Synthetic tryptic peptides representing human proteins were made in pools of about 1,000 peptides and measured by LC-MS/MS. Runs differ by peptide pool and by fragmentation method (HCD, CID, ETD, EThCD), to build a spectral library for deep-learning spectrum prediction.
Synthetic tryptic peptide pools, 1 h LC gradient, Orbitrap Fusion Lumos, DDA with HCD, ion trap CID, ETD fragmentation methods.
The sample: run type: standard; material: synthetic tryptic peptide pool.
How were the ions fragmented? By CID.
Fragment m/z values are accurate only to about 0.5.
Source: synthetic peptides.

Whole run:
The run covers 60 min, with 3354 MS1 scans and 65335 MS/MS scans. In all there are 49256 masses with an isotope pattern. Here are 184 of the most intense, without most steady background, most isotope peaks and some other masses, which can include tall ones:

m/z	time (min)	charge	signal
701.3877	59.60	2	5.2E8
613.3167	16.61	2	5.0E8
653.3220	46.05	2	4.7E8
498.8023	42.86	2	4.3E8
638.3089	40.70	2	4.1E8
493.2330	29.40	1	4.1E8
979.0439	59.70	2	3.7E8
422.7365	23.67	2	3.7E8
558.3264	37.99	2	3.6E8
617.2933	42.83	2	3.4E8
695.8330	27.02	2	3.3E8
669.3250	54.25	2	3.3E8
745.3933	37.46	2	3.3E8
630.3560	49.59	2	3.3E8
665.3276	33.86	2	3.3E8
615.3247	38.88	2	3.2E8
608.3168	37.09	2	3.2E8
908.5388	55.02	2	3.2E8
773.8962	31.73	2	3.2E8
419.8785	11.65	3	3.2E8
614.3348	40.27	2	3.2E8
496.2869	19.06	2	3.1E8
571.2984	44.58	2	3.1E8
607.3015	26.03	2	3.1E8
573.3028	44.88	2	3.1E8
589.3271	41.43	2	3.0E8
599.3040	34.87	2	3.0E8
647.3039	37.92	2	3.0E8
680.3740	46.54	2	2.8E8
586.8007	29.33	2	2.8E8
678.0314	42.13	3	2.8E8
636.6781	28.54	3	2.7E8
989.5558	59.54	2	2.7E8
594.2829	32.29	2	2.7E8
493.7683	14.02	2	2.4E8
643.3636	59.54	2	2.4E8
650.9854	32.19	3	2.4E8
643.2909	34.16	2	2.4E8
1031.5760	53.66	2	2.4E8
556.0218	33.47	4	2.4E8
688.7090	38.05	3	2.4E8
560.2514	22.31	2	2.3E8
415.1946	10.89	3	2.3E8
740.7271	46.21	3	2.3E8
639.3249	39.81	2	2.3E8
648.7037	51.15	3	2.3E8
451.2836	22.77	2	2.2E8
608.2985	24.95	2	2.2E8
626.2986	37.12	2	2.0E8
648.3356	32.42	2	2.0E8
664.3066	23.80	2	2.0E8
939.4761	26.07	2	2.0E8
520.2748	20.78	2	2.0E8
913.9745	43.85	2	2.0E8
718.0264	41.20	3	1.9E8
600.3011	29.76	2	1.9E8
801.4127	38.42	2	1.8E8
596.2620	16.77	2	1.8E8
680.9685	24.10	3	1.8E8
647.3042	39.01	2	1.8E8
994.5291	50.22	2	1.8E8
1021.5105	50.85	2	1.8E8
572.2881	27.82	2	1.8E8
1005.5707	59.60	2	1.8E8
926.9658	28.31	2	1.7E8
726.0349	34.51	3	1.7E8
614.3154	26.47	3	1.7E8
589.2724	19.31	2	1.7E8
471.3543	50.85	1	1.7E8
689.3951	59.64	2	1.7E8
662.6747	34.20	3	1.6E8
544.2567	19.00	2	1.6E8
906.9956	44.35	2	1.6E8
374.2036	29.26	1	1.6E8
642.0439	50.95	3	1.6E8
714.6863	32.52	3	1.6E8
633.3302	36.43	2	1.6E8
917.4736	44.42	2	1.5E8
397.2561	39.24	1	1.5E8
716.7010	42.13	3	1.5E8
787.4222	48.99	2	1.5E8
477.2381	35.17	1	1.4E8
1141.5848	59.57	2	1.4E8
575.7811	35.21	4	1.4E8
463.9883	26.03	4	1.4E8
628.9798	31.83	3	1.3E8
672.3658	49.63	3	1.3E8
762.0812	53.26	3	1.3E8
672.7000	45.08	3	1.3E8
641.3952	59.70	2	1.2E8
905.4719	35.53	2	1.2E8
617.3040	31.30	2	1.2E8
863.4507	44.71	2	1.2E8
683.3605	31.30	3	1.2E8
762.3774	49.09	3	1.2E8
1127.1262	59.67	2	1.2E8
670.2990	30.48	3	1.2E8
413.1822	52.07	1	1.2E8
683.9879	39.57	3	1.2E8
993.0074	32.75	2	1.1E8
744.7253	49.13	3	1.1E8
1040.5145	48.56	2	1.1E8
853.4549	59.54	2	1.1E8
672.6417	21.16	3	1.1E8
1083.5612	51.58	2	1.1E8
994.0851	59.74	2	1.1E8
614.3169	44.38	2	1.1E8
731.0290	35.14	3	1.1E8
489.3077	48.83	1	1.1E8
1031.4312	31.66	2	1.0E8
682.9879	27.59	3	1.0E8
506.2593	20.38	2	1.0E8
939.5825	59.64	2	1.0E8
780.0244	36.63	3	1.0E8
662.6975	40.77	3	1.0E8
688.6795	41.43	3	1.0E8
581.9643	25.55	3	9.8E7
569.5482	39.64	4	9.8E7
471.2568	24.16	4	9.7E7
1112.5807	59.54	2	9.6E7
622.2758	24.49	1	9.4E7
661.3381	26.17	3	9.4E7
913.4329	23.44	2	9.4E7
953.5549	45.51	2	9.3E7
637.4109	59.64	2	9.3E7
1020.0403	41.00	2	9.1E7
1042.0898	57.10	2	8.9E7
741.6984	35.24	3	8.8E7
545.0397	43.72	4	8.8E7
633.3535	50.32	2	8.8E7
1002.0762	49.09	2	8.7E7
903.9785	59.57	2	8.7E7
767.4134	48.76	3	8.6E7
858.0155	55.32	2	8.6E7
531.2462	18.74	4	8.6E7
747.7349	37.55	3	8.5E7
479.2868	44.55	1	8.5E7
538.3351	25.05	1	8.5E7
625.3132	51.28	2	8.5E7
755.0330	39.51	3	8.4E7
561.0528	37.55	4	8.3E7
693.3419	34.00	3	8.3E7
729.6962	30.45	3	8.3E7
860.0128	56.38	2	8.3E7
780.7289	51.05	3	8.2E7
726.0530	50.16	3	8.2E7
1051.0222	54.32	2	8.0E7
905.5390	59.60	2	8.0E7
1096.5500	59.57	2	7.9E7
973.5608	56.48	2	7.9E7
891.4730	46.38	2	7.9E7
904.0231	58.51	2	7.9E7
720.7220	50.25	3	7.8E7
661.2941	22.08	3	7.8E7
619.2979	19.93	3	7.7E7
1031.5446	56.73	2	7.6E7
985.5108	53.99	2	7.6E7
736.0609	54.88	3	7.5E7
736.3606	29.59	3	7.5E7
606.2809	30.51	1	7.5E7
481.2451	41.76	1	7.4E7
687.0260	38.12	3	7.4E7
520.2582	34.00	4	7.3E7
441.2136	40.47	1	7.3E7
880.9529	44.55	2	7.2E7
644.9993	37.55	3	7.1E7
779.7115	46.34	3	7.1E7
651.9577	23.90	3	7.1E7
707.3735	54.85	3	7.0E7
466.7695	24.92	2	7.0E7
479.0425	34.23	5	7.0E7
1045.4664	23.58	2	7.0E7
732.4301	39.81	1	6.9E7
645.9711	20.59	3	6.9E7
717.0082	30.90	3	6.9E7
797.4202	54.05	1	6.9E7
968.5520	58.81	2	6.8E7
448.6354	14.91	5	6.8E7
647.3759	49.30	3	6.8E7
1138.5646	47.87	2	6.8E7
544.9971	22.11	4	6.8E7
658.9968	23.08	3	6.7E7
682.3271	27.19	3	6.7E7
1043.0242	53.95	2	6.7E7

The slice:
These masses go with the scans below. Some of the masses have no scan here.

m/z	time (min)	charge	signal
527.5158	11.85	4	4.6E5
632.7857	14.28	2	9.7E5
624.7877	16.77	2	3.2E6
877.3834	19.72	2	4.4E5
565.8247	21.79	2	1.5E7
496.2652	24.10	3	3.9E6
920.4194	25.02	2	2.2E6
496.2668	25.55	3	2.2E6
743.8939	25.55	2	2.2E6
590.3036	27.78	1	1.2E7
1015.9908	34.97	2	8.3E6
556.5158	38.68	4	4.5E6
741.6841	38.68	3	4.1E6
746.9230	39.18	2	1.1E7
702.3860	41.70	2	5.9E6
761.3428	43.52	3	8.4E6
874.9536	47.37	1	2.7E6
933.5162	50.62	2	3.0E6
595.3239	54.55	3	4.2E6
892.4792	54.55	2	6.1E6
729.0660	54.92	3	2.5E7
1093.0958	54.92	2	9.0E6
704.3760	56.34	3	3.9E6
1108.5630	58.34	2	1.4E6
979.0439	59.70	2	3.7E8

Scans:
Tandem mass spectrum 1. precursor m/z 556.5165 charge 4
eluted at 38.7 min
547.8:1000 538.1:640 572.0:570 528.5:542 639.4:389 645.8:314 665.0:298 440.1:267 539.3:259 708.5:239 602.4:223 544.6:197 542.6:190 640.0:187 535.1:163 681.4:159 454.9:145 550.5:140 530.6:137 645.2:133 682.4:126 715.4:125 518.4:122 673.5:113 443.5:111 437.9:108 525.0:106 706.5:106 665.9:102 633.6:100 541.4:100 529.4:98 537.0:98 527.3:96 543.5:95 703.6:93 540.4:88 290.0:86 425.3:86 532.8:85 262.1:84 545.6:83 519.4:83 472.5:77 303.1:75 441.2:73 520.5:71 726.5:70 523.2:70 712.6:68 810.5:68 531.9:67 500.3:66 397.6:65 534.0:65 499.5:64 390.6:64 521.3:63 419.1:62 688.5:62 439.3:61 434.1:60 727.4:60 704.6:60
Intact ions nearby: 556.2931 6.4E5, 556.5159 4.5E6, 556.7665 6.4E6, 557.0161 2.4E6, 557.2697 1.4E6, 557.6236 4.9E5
Sequence: EEC[Carbamidomethyl]GKGFSWSFNLQIHQR
Confidence: 0.99
Close rivals: none close
Peak assignments: {"y2 +QR": 303.1, "y3 +H": 440.1, "y5 +QI": 681.4, "y7^2 +NL": 454.9, "y8^2 +F": 528.5, "y9^2 +S": 572.0, "y10^2 +W": 665.0, "y11^2 +S": 708.5, "y13^2 +GF": 810.5, "b3 +EEC[Carbamidomethyl]": 419.1, "b9^2": 541.4, "b12^2 +SFN": 715.4, "y3 M+1": 441.2}

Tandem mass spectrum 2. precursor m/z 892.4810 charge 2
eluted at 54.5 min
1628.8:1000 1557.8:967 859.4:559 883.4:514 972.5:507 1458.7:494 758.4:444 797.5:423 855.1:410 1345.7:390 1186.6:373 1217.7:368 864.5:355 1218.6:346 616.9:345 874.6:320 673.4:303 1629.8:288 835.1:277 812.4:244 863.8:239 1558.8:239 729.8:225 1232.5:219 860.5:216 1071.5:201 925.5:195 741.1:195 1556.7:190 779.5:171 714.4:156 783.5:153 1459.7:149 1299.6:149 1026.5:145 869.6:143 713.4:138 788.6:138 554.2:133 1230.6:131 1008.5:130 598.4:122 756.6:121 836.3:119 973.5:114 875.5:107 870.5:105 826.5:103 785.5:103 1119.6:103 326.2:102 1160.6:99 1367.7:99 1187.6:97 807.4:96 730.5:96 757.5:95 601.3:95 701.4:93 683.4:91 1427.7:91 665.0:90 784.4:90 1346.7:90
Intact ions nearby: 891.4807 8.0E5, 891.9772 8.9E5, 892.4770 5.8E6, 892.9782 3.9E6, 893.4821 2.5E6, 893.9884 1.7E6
Sequence: DVMLENFRNLLLVAH
Confidence: 0.99
Close rivals: none close
Peak assignments: {"y3 +VAH": 326.2, "y7": 779.5, "y13^2": 785.5, "y14^2 +V": 835.1, "b9": 1119.6, "b10 +L": 1232.5, "b10^2": 616.9, "b11 +L": 1345.7, "b11^2": 673.4, "b12 +L": 1458.7, "b13 +V": 1557.8, "b14 +A": 1628.8, "p-H2O^2": 883.4, "b11 M+1": 1346.7, "b12 M+1": 1459.7, "b13 M+1": 1558.8, "b14 M+1": 1629.8}

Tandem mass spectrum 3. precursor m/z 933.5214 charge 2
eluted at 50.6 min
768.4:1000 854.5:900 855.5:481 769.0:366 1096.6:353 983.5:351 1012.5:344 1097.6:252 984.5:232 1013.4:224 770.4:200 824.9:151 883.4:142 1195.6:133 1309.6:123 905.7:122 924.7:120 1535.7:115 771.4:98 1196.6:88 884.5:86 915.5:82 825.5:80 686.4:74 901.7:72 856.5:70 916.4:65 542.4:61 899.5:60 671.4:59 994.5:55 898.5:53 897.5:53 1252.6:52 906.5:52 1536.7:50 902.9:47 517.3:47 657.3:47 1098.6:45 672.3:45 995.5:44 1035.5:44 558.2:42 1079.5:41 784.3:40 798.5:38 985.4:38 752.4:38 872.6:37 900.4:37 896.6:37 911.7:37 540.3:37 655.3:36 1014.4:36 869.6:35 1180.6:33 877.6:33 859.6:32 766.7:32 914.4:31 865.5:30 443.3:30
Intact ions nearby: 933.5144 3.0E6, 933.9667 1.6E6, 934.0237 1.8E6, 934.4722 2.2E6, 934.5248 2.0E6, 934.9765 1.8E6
Sequence: LDDVDLVLEPAPTSILR
Confidence: 0.90
Close rivals: none close
Peak assignments: {"y6": 686.4, "y8 +PA": 854.5, "y9 +E": 983.5, "y10 +L": 1096.6, "y11 +V": 1195.6, "b4": 443.3, "b5 +D": 558.2, "b6 +L": 671.4, "b7 +V": 770.4, "b8 +L": 883.4, "b9 +E": 1012.5, "b11 +PA": 1180.6, "y10-NH3": 1079.5, "b7-H2O": 752.4, "b8-H2O": 865.5, "b9-H2O": 994.5, "p-H2O^2": 924.7, "b7 M+1": 771.4, "y8 M+1": 855.5, "b8 M+1": 884.5, "y9 M+1": 984.5, "b9-H2O M+1": 995.5, "b9 M+1": 1013.4, "y10 M+1": 1097.6, "y11 M+1": 1196.6}

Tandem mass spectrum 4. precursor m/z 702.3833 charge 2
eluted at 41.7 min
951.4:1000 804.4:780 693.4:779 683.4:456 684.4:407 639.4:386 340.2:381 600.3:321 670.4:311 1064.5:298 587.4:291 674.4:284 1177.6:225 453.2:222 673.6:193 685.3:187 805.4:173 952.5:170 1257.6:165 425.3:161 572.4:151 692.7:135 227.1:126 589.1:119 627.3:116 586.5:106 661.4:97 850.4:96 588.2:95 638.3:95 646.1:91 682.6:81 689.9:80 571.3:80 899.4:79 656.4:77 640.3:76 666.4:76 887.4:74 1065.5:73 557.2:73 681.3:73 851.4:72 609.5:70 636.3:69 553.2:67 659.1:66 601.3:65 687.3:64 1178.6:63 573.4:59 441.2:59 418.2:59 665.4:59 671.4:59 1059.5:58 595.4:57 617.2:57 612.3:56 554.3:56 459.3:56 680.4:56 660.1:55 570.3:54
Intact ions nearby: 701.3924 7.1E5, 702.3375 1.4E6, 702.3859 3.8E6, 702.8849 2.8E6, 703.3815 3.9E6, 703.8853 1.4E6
Sequence: PELLFTPM[Oxidation]QAIK
Confidence: 0.99
Close rivals: none close
Peak assignments: {"y4": 459.3, "y7 +TPM[Oxidation]": 804.4, "y8 +F": 951.4, "y9 +L": 1064.5, "y10 +L": 1177.6, "b2 +PE": 227.1, "b3 +L": 340.2, "b4 +L": 453.2, "b5 +F": 600.3, "b11": 1257.6, "b6-H2O": 683.4, "a4": 425.3, "a5": 572.4, "p-H2O^2": 693.4, "b5 M+1": 601.3, "y7 M+1": 805.4, "y8 M+1": 952.5, "y9 M+1": 1065.5, "y10 M+1": 1178.6}

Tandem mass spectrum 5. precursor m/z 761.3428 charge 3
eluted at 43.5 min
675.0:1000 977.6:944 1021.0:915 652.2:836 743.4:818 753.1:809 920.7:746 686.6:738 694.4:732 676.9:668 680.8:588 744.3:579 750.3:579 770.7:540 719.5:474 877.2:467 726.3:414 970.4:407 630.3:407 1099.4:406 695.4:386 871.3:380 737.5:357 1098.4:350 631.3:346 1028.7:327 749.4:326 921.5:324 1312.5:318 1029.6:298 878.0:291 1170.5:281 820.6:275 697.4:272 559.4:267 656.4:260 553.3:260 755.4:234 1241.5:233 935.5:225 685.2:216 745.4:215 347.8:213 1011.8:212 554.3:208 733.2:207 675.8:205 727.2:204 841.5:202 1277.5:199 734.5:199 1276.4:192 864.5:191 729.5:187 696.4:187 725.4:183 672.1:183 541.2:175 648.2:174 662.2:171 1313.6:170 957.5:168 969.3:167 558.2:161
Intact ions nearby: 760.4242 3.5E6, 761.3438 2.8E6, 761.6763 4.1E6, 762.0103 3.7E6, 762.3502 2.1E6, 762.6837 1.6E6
Sequence: QPGC[Carbamidomethyl]SNVC[Carbamidomethyl]FDEFFPVSHVR
Confidence: 0.90
Close rivals: none close
Peak assignments: {"y6": 694.4, "y6^2": 347.8, "y7 +F": 841.5, "y9^2 +EF": 559.4, "y12^2 +C[Carbamidomethyl]FD": 770.7, "y14^2 +NV": 877.2, "y15^2 +S": 920.7, "y17^3 +GC[Carbamidomethyl]": 686.6, "b7": 743.4, "b7-H2O": 725.4, "b11-H2O": 1276.4, "p-H2O^3": 755.4, "y6 M+1": 695.4}

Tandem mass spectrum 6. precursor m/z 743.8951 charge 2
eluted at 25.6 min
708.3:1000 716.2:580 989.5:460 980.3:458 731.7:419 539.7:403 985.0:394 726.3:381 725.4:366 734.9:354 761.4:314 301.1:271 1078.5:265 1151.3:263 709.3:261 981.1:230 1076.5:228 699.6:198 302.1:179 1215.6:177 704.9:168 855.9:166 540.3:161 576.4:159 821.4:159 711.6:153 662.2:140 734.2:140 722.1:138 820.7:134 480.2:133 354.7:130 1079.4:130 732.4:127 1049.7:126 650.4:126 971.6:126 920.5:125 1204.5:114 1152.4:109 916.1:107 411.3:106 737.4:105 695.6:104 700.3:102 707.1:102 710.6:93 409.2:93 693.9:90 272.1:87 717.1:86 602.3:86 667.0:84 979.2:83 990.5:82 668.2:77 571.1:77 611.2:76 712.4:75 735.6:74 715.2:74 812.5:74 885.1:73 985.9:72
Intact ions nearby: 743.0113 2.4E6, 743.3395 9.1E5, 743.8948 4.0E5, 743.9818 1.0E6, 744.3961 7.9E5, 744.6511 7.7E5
Sequence: PGGAGASPELQLHPR
Confidence: 0.99
Close rivals: none close
Peak assignments: {"y2 +PR": 272.1, "y3 +H": 409.2, "y5 +QL": 650.4, "y8 +PEL": 989.5, "y9 +S": 1076.5, "y11 +GA": 1204.5, "y13^2 +GA": 667.0, "y14^2 +G": 695.6, "b6": 411.3, "b12": 1078.5, "b13 +H": 1215.6, "y8-H2O": 971.6, "b7-H2O": 480.2, "p-H2O^2": 734.9, "y8 M+1": 990.5, "b12 M+1": 1079.4}

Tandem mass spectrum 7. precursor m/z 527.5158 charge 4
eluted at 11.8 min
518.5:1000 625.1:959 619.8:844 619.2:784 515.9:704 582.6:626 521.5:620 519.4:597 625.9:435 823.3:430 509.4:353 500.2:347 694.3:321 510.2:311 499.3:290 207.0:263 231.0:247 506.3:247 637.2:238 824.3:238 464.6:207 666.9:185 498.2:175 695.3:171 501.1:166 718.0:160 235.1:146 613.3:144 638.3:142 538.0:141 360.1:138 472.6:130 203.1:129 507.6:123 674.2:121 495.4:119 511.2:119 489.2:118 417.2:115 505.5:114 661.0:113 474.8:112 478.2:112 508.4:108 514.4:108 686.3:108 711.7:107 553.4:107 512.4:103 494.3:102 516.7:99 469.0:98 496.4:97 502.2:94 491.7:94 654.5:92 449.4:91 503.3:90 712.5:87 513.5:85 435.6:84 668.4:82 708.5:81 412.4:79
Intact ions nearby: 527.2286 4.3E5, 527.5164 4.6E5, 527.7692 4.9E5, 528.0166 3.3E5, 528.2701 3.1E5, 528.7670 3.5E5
Sequence: LLDM[Oxidation]ADVAVYGVEVPGTEGR
Confidence: 0.90
Close rivals: none close
Peak assignments: {"b4": 489.2, "b16^2": 823.3, "y11^2 or b11^2": 582.6}

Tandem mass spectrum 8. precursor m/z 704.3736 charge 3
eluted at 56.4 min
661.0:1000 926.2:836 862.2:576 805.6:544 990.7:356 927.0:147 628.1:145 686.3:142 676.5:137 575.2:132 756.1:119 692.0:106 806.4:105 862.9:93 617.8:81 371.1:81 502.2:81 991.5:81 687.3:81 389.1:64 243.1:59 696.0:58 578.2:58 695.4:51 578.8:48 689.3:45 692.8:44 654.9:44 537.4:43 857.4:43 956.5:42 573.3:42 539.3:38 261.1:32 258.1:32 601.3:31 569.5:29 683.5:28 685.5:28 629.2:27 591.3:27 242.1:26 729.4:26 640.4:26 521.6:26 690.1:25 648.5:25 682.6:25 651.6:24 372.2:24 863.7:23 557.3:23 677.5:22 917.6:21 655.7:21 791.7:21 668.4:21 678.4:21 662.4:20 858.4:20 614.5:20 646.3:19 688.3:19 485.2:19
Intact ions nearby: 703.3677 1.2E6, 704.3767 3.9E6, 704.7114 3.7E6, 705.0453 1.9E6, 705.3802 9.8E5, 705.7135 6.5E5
Sequence: DHVEPDHVLIVQQVLQEL
Confidence: 0.99
Close rivals: none close
Peak assignments: {"y2 +EL": 261.1, "y3 +Q": 389.1, "y4 +L": 502.2, "y5 +V": 601.3, "y6 +Q": 729.4, "y7 +Q": 857.4, "y8 +V": 956.5, "b11^2": 628.1, "b12^2 +Q": 692.0, "b13^2 +Q": 756.1, "b14^2 +V": 805.6, "b15^2 +L": 862.2, "b15^3": 575.2, "b16^2 +Q": 926.2, "b16^3": 617.8, "b17^2 +E": 990.7, "b17^3": 661.0, "y2-H2O": 243.1, "y3-H2O": 371.1, "y7 M+1": 858.4}

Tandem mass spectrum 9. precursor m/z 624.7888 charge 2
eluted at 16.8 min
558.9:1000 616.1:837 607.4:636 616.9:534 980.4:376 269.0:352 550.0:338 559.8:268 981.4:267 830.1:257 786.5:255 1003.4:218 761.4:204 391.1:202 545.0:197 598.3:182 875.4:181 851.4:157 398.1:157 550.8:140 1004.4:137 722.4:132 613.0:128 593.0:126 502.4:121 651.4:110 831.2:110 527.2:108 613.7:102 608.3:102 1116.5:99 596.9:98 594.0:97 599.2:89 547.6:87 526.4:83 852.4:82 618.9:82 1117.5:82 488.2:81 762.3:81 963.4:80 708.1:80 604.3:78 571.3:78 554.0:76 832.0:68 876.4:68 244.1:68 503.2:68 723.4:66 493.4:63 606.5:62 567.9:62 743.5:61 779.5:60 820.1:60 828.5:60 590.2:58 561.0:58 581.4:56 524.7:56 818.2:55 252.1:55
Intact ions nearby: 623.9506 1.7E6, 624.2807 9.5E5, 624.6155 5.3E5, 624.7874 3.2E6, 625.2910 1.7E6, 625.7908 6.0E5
Sequence: MHEEAYNKLN
Confidence: 0.99
Close rivals: none close
Peak assignments: {"y4": 488.2, "y5 +Y": 651.4, "y6 +A": 722.4, "y7 +E": 851.4, "y8 +E": 980.4, "y9 +H": 1117.5, "b2 +MH": 269.0, "b3 +E": 398.1, "b4 +E": 527.2, "b5 +A": 598.3, "b6 +Y": 761.4, "b7 +N": 875.4, "b8 +K": 1003.4, "b8^2": 502.4, "b9 +L": 1116.5, "b9^2": 558.9, "y8-NH3": 963.4, "b2-NH3": 252.1, "p-H2O^2": 616.1, "b5 M+1": 599.2, "y6 M+1": 723.4, "b6 M+1": 762.3, "y7 M+1": 852.4, "b7 M+1": 876.4, "y8 M+1": 981.4, "b8 M+1": 1004.4}

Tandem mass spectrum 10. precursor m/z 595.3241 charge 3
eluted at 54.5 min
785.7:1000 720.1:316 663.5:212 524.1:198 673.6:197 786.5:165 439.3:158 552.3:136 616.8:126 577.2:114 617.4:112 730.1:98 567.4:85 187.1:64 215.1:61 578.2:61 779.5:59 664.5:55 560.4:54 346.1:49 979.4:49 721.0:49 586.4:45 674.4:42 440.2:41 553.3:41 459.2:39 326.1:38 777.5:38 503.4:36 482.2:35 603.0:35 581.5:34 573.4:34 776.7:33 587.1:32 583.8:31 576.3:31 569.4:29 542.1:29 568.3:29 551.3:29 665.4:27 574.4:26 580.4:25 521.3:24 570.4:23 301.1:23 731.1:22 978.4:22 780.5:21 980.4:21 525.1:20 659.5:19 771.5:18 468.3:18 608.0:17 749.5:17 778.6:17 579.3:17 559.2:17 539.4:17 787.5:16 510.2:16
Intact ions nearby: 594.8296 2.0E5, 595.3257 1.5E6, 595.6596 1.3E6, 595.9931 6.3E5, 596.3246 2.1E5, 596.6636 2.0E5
Same neutral mass as scan 2, at another charge and at about the same time. The peaks in common include that scan's b10^2, b11^2, y3 and y13^2.
Sequence: DVMLENFRNLLLVAH
Confidence: 0.99
Close rivals: none close
Peak assignments: {"y3 +VAH": 326.1, "y4 +L": 439.3, "y5 +L": 552.3, "y11^2": 663.5, "y12^2 +L": 720.1, "y13^2 +M": 785.7, "y13^3": 524.1, "b2 +DV": 215.1, "b3 +M": 346.1, "b4 +L": 459.2, "b8^2": 503.4, "b10^2 +NL": 616.8, "b11^2 +L": 673.6, "b12^2 +L": 730.1, "a2": 187.1, "y4 M+1": 440.2, "y5 M+1": 553.3}

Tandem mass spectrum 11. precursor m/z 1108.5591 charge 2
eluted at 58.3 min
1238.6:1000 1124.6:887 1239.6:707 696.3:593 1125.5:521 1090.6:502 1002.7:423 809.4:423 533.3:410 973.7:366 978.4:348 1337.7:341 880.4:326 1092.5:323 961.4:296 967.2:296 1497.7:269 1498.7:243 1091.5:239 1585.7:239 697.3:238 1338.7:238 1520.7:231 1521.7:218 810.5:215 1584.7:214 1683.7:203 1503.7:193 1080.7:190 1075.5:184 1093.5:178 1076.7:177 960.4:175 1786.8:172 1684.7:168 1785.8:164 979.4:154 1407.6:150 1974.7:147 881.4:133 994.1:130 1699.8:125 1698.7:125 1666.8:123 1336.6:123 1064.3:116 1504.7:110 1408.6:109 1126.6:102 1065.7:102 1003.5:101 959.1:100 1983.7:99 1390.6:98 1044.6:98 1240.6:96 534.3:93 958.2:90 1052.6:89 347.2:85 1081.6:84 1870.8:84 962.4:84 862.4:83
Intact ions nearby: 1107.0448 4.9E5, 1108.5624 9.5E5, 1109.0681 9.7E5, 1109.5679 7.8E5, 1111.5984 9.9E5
Sequence: VLAFSNSC[Carbamidomethyl]VNPFALYWLSK
Confidence: 0.90
Close rivals: none close
Peak assignments: {"y3 +LSK": 347.2, "y4 +W": 533.3, "y5 +Y": 696.3, "y6 +L": 809.4, "y7 +A": 880.4, "y9 +PF": 1124.6, "y10 +N": 1238.6, "y11 +V": 1337.7, "y12 +C[Carbamidomethyl]": 1497.7, "y13 +S": 1584.7, "y14 +N": 1698.7, "y15 +S": 1785.8, "y16^2 +F": 967.2, "y17^2 +A": 1002.7, "b9": 978.4, "b10 +N": 1092.5, "b12 +PF": 1336.6, "b13 +A": 1407.6, "b14 +L": 1520.7, "b15 +Y": 1683.7, "b9-H2O": 960.4, "b9-NH3": 961.4, "b10-NH3": 1075.5, "b13-NH3": 1390.6, "b14-NH3": 1503.7, "b15-NH3": 1666.8, "b8-NH3 or y7-H2O": 862.4, "y4 M+1": 534.3, "y5 M+1": 697.3, "y6 M+1": 810.5, "y7 M+1": 881.4, "b9-NH3 M+1": 962.4, "b9 M+1": 979.4, "b10 M+1": 1093.5, "y9 M+1": 1125.5, "y10 M+1": 1239.6, "y11 M+1": 1338.7, "b13 M+1": 1408.6, "y12 M+1": 1498.7, "b14-NH3 M+1": 1504.7, "b14 M+1": 1521.7, "y13 M+1": 1585.7, "b15 M+1": 1684.7, "y14 M+1": 1699.8, "y15 M+1": 1786.8}

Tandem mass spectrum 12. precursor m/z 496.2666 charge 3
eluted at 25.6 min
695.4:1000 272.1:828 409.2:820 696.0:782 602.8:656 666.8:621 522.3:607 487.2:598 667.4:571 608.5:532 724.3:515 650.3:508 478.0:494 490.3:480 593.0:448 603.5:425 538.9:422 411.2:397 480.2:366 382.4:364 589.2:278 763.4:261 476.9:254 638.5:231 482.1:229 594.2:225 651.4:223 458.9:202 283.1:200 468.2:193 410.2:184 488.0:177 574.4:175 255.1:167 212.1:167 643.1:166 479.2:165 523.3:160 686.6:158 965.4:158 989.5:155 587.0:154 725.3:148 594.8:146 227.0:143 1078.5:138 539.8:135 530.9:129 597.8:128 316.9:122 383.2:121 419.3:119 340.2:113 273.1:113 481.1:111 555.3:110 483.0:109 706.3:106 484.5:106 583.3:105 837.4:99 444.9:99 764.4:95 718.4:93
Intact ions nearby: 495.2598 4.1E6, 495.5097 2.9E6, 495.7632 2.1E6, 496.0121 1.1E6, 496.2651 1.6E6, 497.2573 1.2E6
Same neutral mass as scan 6, at another charge and at about the same time. The peaks in common include scan 6's b6, b12, y2, y3, y5, y8, y13^2 and y14^2.
Sequence: PGGAGASPELQLHPR
Confidence: 0.90
Close rivals: none close
Peak assignments: {"y2 +PR": 272.1, "y3 +H": 409.2, "y4 +L": 522.3, "y5 +Q": 650.3, "y6 +L": 763.4, "y6^2": 382.4, "y8 +PE": 989.5, "y9^2 +S": 538.9, "y10^2 +A": 574.4, "y11^2 +G": 602.8, "y12^2 +A": 638.5, "y13^2 +G": 666.8, "y14^2 +G": 695.4, "b3 +PGG": 212.1, "b4 +A": 283.1, "b5 +G": 340.2, "b6 +A": 411.2, "b9 +SPE": 724.3, "b10 +L": 837.4, "b10^2": 419.3, "b11 +Q": 965.4, "b12 +L": 1078.5, "b13^2 +H": 608.5, "b9-H2O": 706.3, "b12-H2O^2": 530.9, "y2-NH3 or a4": 255.1, "p-H2O^3": 490.3, "y3 M+1": 410.2, "y4 M+1": 523.3, "y5 M+1": 651.4, "b9 M+1": 725.3, "y6 M+1": 764.4}

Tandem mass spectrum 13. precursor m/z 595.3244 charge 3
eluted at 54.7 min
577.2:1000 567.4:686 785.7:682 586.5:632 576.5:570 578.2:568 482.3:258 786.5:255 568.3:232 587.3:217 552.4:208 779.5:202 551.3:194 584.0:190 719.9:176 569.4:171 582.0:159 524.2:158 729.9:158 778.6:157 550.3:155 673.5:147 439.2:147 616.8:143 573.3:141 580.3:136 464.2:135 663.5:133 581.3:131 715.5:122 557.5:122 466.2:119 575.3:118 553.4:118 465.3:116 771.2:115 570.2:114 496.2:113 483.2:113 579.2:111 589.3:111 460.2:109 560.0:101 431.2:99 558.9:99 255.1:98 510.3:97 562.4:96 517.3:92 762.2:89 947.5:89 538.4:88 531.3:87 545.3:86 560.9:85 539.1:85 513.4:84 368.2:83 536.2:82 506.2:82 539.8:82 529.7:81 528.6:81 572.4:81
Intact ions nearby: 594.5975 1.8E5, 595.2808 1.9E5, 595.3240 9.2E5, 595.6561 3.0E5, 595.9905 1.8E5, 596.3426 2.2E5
Same precursor as scan 10 and at about the same time. The peaks in common include that scan's b10^2, b11^2, b12^2, y4, y5, y11^2, y12^2 and y13^2.
Sequence: DVMLENFRNLLLVAH
Confidence: 0.99
Close rivals: none close
Peak assignments: {"y4": 439.2, "y5 +L": 552.4, "y11^2": 663.5, "y12^2 +L": 719.9, "y13^2 +M": 785.7, "b10^2": 616.8, "b11^2 +L": 673.5, "b12^2 +L": 729.9, "y7 or b13^2": 779.5}

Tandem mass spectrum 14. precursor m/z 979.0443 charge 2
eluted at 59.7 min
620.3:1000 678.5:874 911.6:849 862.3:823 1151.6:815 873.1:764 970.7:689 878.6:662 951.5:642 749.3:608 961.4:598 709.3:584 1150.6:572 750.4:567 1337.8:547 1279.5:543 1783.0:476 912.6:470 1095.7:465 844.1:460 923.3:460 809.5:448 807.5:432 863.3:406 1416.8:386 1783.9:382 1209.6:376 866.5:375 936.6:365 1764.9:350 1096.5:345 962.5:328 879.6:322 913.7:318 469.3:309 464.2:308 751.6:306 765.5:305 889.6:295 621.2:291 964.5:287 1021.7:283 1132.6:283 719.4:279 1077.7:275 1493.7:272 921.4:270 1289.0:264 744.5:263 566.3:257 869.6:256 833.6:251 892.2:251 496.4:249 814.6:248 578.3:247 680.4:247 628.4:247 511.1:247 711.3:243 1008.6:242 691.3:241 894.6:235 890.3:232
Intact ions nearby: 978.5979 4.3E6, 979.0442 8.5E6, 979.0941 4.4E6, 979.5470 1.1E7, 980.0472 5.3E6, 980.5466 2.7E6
Sequence: AQDILGAVTLLLEGVM[Oxidation]AAR
Confidence: 0.99
Close rivals: none close
Peak assignments: {"y4": 464.2, "y6 +GV": 620.3, "y7 +E": 749.3, "y8 +L": 862.3, "y13^2": 680.4, "y14 +G": 1416.8, "y15^2 +L": 765.5, "b11": 1095.7, "b13 +LE": 1337.8, "b15 +GV": 1493.7, "b18 +M[Oxidation]AA": 1783.0, "b10-H2O": 964.5, "b11-H2O": 1077.7, "y6 M+1": 621.2, "y8 M+1": 863.3, "b11 M+1": 1096.5, "b18 M+1": 1783.9}

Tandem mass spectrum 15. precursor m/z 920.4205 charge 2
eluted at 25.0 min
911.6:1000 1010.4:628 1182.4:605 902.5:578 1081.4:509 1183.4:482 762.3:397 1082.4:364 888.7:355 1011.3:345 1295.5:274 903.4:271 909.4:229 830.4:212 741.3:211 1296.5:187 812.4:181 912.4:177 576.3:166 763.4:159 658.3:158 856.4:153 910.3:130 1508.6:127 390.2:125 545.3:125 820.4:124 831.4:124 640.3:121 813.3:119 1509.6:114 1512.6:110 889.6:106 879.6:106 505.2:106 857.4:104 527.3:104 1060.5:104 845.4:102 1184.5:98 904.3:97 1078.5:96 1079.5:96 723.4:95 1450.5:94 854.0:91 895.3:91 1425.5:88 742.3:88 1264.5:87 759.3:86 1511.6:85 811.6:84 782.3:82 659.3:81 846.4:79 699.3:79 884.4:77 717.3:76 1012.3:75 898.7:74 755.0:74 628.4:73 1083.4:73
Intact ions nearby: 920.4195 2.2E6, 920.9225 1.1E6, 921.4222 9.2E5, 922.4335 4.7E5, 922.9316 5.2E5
Sequence: ISGASELTATM[Oxidation]GEADGGEK
Confidence: 0.99
Close rivals: none close
Peak assignments: {"y4": 390.2, "y5 +D": 505.2, "y6 +A": 576.3, "y8 +GE": 762.3, "y9 +M[Oxidation]": 909.4, "y10 +T": 1010.4, "y11 +A": 1081.4, "y12 +T": 1182.4, "y13 +L": 1295.5, "y15 +SE": 1511.6, "y17^2 +GA": 820.4, "b6": 545.3, "b7 +L": 658.3, "b8 +T": 759.3, "b9 +A": 830.4, "b11 +TM[Oxidation]": 1078.5, "b13 +GE": 1264.5, "b15 +AD": 1450.5, "b6-H2O": 527.3, "b7-H2O": 640.3, "b8-H2O": 741.3, "b9-H2O": 812.4, "b11-H2O": 1060.5, "p-H2O^2": 911.6, "b7 M+1": 659.3, "b8-H2O M+1": 742.3, "y8 M+1": 763.4, "b9-H2O M+1": 813.3, "b9 M+1": 831.4, "y9 M+1": 910.3, "y10 M+1": 1011.3, "y11 M+1": 1082.4, "y12 M+1": 1183.4, "y13 M+1": 1296.5}

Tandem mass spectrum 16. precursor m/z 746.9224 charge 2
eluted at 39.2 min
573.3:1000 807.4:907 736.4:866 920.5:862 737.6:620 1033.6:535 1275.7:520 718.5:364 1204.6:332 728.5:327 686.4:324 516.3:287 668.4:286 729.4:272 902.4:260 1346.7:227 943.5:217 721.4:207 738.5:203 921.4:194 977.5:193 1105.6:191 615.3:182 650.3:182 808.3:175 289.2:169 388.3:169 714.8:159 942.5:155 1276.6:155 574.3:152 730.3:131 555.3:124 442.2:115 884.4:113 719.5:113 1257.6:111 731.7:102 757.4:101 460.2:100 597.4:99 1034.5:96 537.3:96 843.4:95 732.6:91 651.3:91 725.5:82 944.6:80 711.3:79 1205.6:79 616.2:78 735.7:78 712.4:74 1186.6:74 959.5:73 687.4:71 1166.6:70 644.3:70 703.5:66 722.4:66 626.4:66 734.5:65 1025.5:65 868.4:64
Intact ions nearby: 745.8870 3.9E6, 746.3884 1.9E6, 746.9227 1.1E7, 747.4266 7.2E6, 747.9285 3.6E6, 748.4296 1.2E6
Sequence: ASSTILLAYGQVAAK
Confidence: 0.99
Close rivals: none close
Peak assignments: {"y3 +AAK": 289.2, "y4 +V": 388.3, "y5 +Q": 516.3, "y7 +YG": 736.4, "y8 +A": 807.4, "y9 +L": 920.5, "y10 +L": 1033.6, "y14^2": 711.3, "b5": 460.2, "b7 +LL": 686.4, "b8 +A": 757.4, "b10 +YG": 977.5, "b11 +Q": 1105.6, "b12 +V": 1204.6, "b13 +A": 1275.7, "b14 +A": 1346.7, "b5-H2O": 442.2, "b7-H2O": 668.4, "b9-H2O": 902.4, "b10-H2O": 959.5, "b12-H2O": 1186.6, "b13-H2O": 1257.6, "b6-H2O or y6-H2O": 555.3, "y6 or b6": 573.3, "b7 M+1": 687.4, "y8 M+1": 808.3, "y9 M+1": 921.4, "y10 M+1": 1034.5, "b12 M+1": 1205.6, "b13 M+1": 1276.6}

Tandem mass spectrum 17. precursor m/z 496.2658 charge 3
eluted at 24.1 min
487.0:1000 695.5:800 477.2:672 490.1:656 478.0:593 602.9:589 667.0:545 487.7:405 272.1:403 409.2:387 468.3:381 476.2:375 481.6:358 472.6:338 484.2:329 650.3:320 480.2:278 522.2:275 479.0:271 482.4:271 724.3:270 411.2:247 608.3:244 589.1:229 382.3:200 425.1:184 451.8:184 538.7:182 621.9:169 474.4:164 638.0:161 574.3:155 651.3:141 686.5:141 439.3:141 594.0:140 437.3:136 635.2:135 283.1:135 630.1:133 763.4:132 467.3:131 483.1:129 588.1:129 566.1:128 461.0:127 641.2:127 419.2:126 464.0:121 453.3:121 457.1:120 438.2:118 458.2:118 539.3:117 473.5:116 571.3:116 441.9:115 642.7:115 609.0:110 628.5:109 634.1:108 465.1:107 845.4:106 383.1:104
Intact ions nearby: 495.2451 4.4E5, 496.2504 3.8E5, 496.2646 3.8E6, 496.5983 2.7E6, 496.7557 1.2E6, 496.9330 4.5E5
Same neutral mass as scan 6, at another charge. Shared peaks include scan 6's b6, y2, y3, y5, y13^2 and y14^2.
Sequence: PGGAGASPELQLHPR
Confidence: 0.99
Close rivals: none close
Peak assignments: {"y2 +PR": 272.1, "y3 +H": 409.2, "y4 +L": 522.2, "y5 +Q": 650.3, "y6 +L": 763.4, "y9^2 +SPE": 538.7, "y10^2 +A": 574.3, "y11^2 +G": 602.9, "y13^2 +GA": 667.0, "y14^2 +G": 695.5, "b4": 283.1, "b6 +GA": 411.2, "b9 +SPE": 724.3, "b10^2 +L": 419.2, "b13^2 +QLH": 608.3, "b7-H2O": 480.2, "y5 M+1": 651.3}

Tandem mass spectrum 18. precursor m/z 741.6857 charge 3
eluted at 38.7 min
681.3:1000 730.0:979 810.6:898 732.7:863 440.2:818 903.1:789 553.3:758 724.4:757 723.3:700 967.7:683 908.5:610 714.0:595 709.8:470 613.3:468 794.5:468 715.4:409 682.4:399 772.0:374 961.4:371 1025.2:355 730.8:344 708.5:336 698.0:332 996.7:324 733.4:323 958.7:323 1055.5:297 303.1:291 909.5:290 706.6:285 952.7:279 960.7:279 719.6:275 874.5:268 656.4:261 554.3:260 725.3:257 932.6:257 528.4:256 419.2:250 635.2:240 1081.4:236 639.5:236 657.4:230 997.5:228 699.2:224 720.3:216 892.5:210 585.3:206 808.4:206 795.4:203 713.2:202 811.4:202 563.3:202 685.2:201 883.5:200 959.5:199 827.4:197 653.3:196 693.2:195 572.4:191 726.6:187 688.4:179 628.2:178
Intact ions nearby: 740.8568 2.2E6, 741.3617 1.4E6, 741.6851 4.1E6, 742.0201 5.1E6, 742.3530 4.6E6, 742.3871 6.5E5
The same neutral mass as scan 1, in a different charge state and at about the same time. Shared peaks include scan 1's b3, b12^2, y2, y3, y5, y8^2, y11^2 and y13^2.
Sequence: EEC[Carbamidomethyl]GKGFSWSFNLQIHQR
Confidence: 0.99
Close rivals: none close
Peak assignments: {"y2 +QR": 303.1, "y3 +H": 440.2, "y4 +I": 553.3, "y5 +Q": 681.3, "y6 +L": 794.5, "y7 +N": 908.5, "y8 +F": 1055.5, "y8^2": 528.4, "y11^2 +SWS": 708.5, "y13^2 +GF": 810.6, "y14^2 +K": 874.5, "y15^2 +G": 903.1, "b3 +EEC[Carbamidomethyl]": 419.2, "b7": 808.4, "b9 +SW": 1081.4, "b12^2 +SFN": 715.4, "b13^2 +L": 772.0, "b15^2 +QI": 892.5, "b16^2 +H": 961.4, "b17^2 +Q": 1025.2, "b15-H2O^2": 883.5, "y4 M+1": 554.3, "y5 M+1": 682.4, "y6 M+1": 795.4, "y7 M+1": 909.5}

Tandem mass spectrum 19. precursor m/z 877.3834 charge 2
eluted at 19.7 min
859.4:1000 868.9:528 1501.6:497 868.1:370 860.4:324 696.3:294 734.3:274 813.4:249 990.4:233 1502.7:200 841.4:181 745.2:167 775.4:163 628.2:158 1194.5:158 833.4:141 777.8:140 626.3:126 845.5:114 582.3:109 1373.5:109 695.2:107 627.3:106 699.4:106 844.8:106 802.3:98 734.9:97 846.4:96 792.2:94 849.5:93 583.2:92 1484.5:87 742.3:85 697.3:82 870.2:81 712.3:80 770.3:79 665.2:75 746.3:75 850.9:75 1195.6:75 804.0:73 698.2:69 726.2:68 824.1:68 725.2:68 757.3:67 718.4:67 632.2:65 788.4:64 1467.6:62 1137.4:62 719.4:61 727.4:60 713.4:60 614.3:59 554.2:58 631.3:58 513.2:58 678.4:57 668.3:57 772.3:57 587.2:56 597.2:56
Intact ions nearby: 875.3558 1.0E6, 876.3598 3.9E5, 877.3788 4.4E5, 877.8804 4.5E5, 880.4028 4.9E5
Sequence: NGDSGEGFSQGSHLQPH
Confidence: 0.99
Close rivals: none close
Peak assignments: {"y5": 631.3, "y6 +S": 718.4, "y7 +G": 775.4, "y9 +SQ": 990.4, "y10 +F": 1137.4, "y11 +G": 1194.5, "y14 +SGE": 1467.6, "y14^2": 734.3, "b14": 1373.5, "b15 +Q": 1501.6, "y5-NH3": 614.3, "y7-H2O": 757.3, "b15-NH3": 1484.5, "p-H2O^2": 868.1, "y11 M+1": 1195.6, "b15 M+1": 1502.7}

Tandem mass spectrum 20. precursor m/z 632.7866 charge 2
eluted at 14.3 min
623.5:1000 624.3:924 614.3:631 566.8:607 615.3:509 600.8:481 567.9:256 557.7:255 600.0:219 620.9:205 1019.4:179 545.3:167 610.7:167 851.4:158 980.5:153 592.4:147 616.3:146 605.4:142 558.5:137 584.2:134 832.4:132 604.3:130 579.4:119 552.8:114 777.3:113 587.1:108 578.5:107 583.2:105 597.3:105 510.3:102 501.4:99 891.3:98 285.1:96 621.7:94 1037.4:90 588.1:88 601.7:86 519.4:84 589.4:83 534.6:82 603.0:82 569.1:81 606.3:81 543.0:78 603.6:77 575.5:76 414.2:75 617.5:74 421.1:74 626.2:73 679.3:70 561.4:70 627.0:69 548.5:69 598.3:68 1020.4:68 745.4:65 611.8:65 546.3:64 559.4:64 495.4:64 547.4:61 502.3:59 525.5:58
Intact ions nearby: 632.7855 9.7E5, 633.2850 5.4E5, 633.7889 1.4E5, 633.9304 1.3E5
Compared with scan 9, the neutral mass is about 16.00 Da heavier. Shared peaks include scan 9's y7 and y8. Shifted by that mass: scan 9's b2 to 285.1, b3 to 414.2, b5 to 614.3, b6 to 777.3, b7 to 891.3.
Sequence: M[Oxidation]HEEAYNKLN
Confidence: 0.99
Close rivals: none close
Peak assignments: {"y7": 851.4, "y8 +E": 980.5, "b2 +M[Oxidation]H": 285.1, "b3 +E": 414.2, "b5 +EA": 614.3, "b6 +Y": 777.3, "b7 +N": 891.3, "b8 +K": 1019.4, "b9^2 +L": 566.8, "p-H2O^2": 623.5, "b8 M+1": 1020.4}

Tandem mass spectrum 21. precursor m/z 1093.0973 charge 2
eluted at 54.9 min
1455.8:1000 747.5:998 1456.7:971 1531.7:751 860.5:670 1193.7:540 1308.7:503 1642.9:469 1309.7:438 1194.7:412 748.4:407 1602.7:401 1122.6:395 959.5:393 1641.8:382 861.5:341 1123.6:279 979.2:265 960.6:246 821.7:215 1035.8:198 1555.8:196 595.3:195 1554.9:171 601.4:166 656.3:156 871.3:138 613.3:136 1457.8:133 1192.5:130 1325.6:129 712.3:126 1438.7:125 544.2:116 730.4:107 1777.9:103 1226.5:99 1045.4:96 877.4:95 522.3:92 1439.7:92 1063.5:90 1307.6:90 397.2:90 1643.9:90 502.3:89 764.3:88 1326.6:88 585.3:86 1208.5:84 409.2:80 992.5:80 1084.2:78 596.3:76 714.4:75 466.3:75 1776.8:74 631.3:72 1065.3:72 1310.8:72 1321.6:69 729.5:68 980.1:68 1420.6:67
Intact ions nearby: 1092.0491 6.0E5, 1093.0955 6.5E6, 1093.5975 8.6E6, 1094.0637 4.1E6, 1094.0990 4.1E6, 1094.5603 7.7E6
Sequence: DISEVSVFDAYVLPKLYVK
Confidence: 0.99
Close rivals: none close
Peak assignments: {"y3 +YVK": 409.2, "y4 +L": 522.3, "y6 +PK": 747.5, "y7 +L": 860.5, "y8 +V": 959.5, "y9 +Y": 1122.6, "y10 +A": 1193.7, "y11 +D": 1308.7, "y12 +F": 1455.8, "y13 +V": 1554.9, "y14 +S": 1641.8, "y14^2": 821.7, "y15^2 +V": 871.3, "y17^2 +SE": 979.2, "y18^2 +I": 1035.8, "b5": 544.2, "b6 +S": 631.3, "b8 +VF": 877.4, "b9 +D": 992.5, "b10 +A": 1063.5, "b11 +Y": 1226.5, "b12 +V": 1325.6, "b13 +L": 1438.7, "b16 +PKL": 1776.8, "y6-H2O": 729.5, "b6-H2O": 613.3, "b7-H2O": 712.3, "b10-H2O": 1045.4, "b11-H2O": 1208.5, "b12-H2O": 1307.6, "b13-H2O": 1420.6, "b7 or y6-NH3": 730.4, "p-H2O^2": 1084.2, "y6 M+1": 748.4, "y7 M+1": 861.5, "y8 M+1": 960.6, "y9 M+1": 1123.6, "y10 M+1": 1194.7, "y11 M+1": 1309.7, "b12 M+1": 1326.6, "b13 M+1": 1439.7, "y12 M+1": 1456.7, "y13 M+1": 1555.8, "y14 M+1": 1642.9}

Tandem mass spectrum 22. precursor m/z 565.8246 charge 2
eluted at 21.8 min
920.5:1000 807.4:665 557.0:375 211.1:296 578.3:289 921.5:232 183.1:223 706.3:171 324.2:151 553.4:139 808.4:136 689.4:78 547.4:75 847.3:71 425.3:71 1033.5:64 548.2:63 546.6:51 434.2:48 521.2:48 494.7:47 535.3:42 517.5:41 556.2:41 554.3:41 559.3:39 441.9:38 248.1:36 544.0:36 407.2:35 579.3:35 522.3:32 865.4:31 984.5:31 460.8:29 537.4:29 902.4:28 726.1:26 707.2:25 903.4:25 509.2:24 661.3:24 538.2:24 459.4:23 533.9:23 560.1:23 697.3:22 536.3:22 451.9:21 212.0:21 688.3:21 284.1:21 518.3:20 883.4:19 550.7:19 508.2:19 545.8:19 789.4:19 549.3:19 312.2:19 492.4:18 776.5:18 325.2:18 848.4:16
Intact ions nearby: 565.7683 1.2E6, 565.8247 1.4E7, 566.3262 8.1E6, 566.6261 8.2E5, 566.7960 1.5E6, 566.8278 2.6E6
Sequence: PIITQGSSVTK
Confidence: 0.99
Close rivals: none close
Peak assignments: {"y2 +TK": 248.1, "y4 +SV": 434.2, "y5 +S": 521.2, "y6 +G": 578.3, "y7 +Q": 706.3, "y8 +T": 807.4, "y9 +I": 920.5, "y9^2": 460.8, "y10 +I": 1033.5, "b2 +PI": 211.1, "b3 +I": 324.2, "b4 +T": 425.3, "b5 +Q": 553.4, "b7 +GS": 697.3, "b10 +SVT": 984.5, "y7-H2O": 688.3, "y7-NH3": 689.4, "y9-H2O": 902.4, "b4-H2O": 407.2, "b5-H2O": 535.3, "b9-H2O": 865.4, "a2": 183.1, "p-H2O^2": 557.0, "b5 M+1": 554.3, "y6 M+1": 579.3, "y7 M+1": 707.2, "y8 M+1": 808.4, "y9 M+1": 921.5}

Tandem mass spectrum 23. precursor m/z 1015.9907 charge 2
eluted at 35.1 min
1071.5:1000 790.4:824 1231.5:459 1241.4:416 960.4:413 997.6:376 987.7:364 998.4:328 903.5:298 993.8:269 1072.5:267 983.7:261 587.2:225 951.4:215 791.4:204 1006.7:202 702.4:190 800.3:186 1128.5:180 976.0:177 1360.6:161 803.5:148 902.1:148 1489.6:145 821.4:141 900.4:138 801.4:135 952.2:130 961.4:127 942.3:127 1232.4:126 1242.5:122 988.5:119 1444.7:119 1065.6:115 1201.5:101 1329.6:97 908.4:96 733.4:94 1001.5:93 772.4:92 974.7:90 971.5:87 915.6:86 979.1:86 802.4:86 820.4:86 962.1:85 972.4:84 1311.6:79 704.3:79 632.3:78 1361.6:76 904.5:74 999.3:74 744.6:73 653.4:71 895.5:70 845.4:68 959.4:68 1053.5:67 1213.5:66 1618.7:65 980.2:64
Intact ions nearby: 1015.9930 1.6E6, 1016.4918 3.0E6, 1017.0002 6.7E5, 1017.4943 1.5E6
Sequence: EVLAEEEC[Carbamidomethyl]PALGTQERLS
Confidence: 0.99
Close rivals: none close
Peak assignments: {"y5": 632.3, "y6 +T": 733.4, "y7 +G": 790.4, "y8 +L": 903.5, "y10 +PA": 1071.5, "y11 +C[Carbamidomethyl]": 1231.5, "y12 +E": 1360.6, "y13 +E": 1489.6, "y14 +E": 1618.7, "y15^2 +A": 845.4, "y16^2 +L": 902.1, "y17^2 +V": 951.4, "b7": 800.3, "b8 +C[Carbamidomethyl]": 960.4, "b10 +PA": 1128.5, "b11 +L": 1241.4, "y10-H2O": 1053.5, "b6-H2O": 653.4, "b8-H2O": 942.3, "a7 or y7-H2O": 772.4, "y7 M+1": 791.4, "y8 M+1": 904.5, "b8 M+1": 961.4, "y10 M+1": 1072.5, "y11 M+1": 1232.4, "b11 M+1": 1242.5, "y12 M+1": 1361.6}

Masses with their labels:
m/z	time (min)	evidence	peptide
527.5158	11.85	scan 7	LLDM[Oxidation]ADVAVYGVEVPGTEGR
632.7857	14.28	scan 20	M[Oxidation]HEEAYNKLN
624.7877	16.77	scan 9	MHEEAYNKLN
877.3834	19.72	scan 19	NGDSGEGFSQGSHLQPH
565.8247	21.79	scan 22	PIITQGSSVTK
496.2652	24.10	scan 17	PGGAGASPELQLHPR
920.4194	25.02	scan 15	ISGASELTATM[Oxidation]GEADGGEK
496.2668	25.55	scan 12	PGGAGASPELQLHPR
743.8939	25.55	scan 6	PGGAGASPELQLHPR
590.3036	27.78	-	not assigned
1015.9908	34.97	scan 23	EVLAEEEC[Carbamidomethyl]PALGTQERLS
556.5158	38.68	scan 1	EEC[Carbamidomethyl]GKGFSWSFNLQIHQR
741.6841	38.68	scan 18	EEC[Carbamidomethyl]GKGFSWSFNLQIHQR
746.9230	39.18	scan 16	ASSTILLAYGQVAAK
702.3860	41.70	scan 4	PELLFTPM[Oxidation]QAIK
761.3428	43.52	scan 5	QPGC[Carbamidomethyl]SNVC[Carbamidomethyl]FDEFFPVSHVR
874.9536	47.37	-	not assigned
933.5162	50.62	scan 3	LDDVDLVLEPAPTSILR
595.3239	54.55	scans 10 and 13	DVMLENFRNLLLVAH
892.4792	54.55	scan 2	DVMLENFRNLLLVAH
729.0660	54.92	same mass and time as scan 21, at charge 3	DISEVSVFDAYVLPKLYVK
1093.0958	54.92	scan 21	DISEVSVFDAYVLPKLYVK
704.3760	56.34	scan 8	DHVEPDHVLIVQQVLQEL
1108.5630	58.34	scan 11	VLAFSNSC[Carbamidomethyl]VNPFALYWLSK
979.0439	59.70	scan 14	AQDILGAVTLLLEGVM[Oxidation]AAR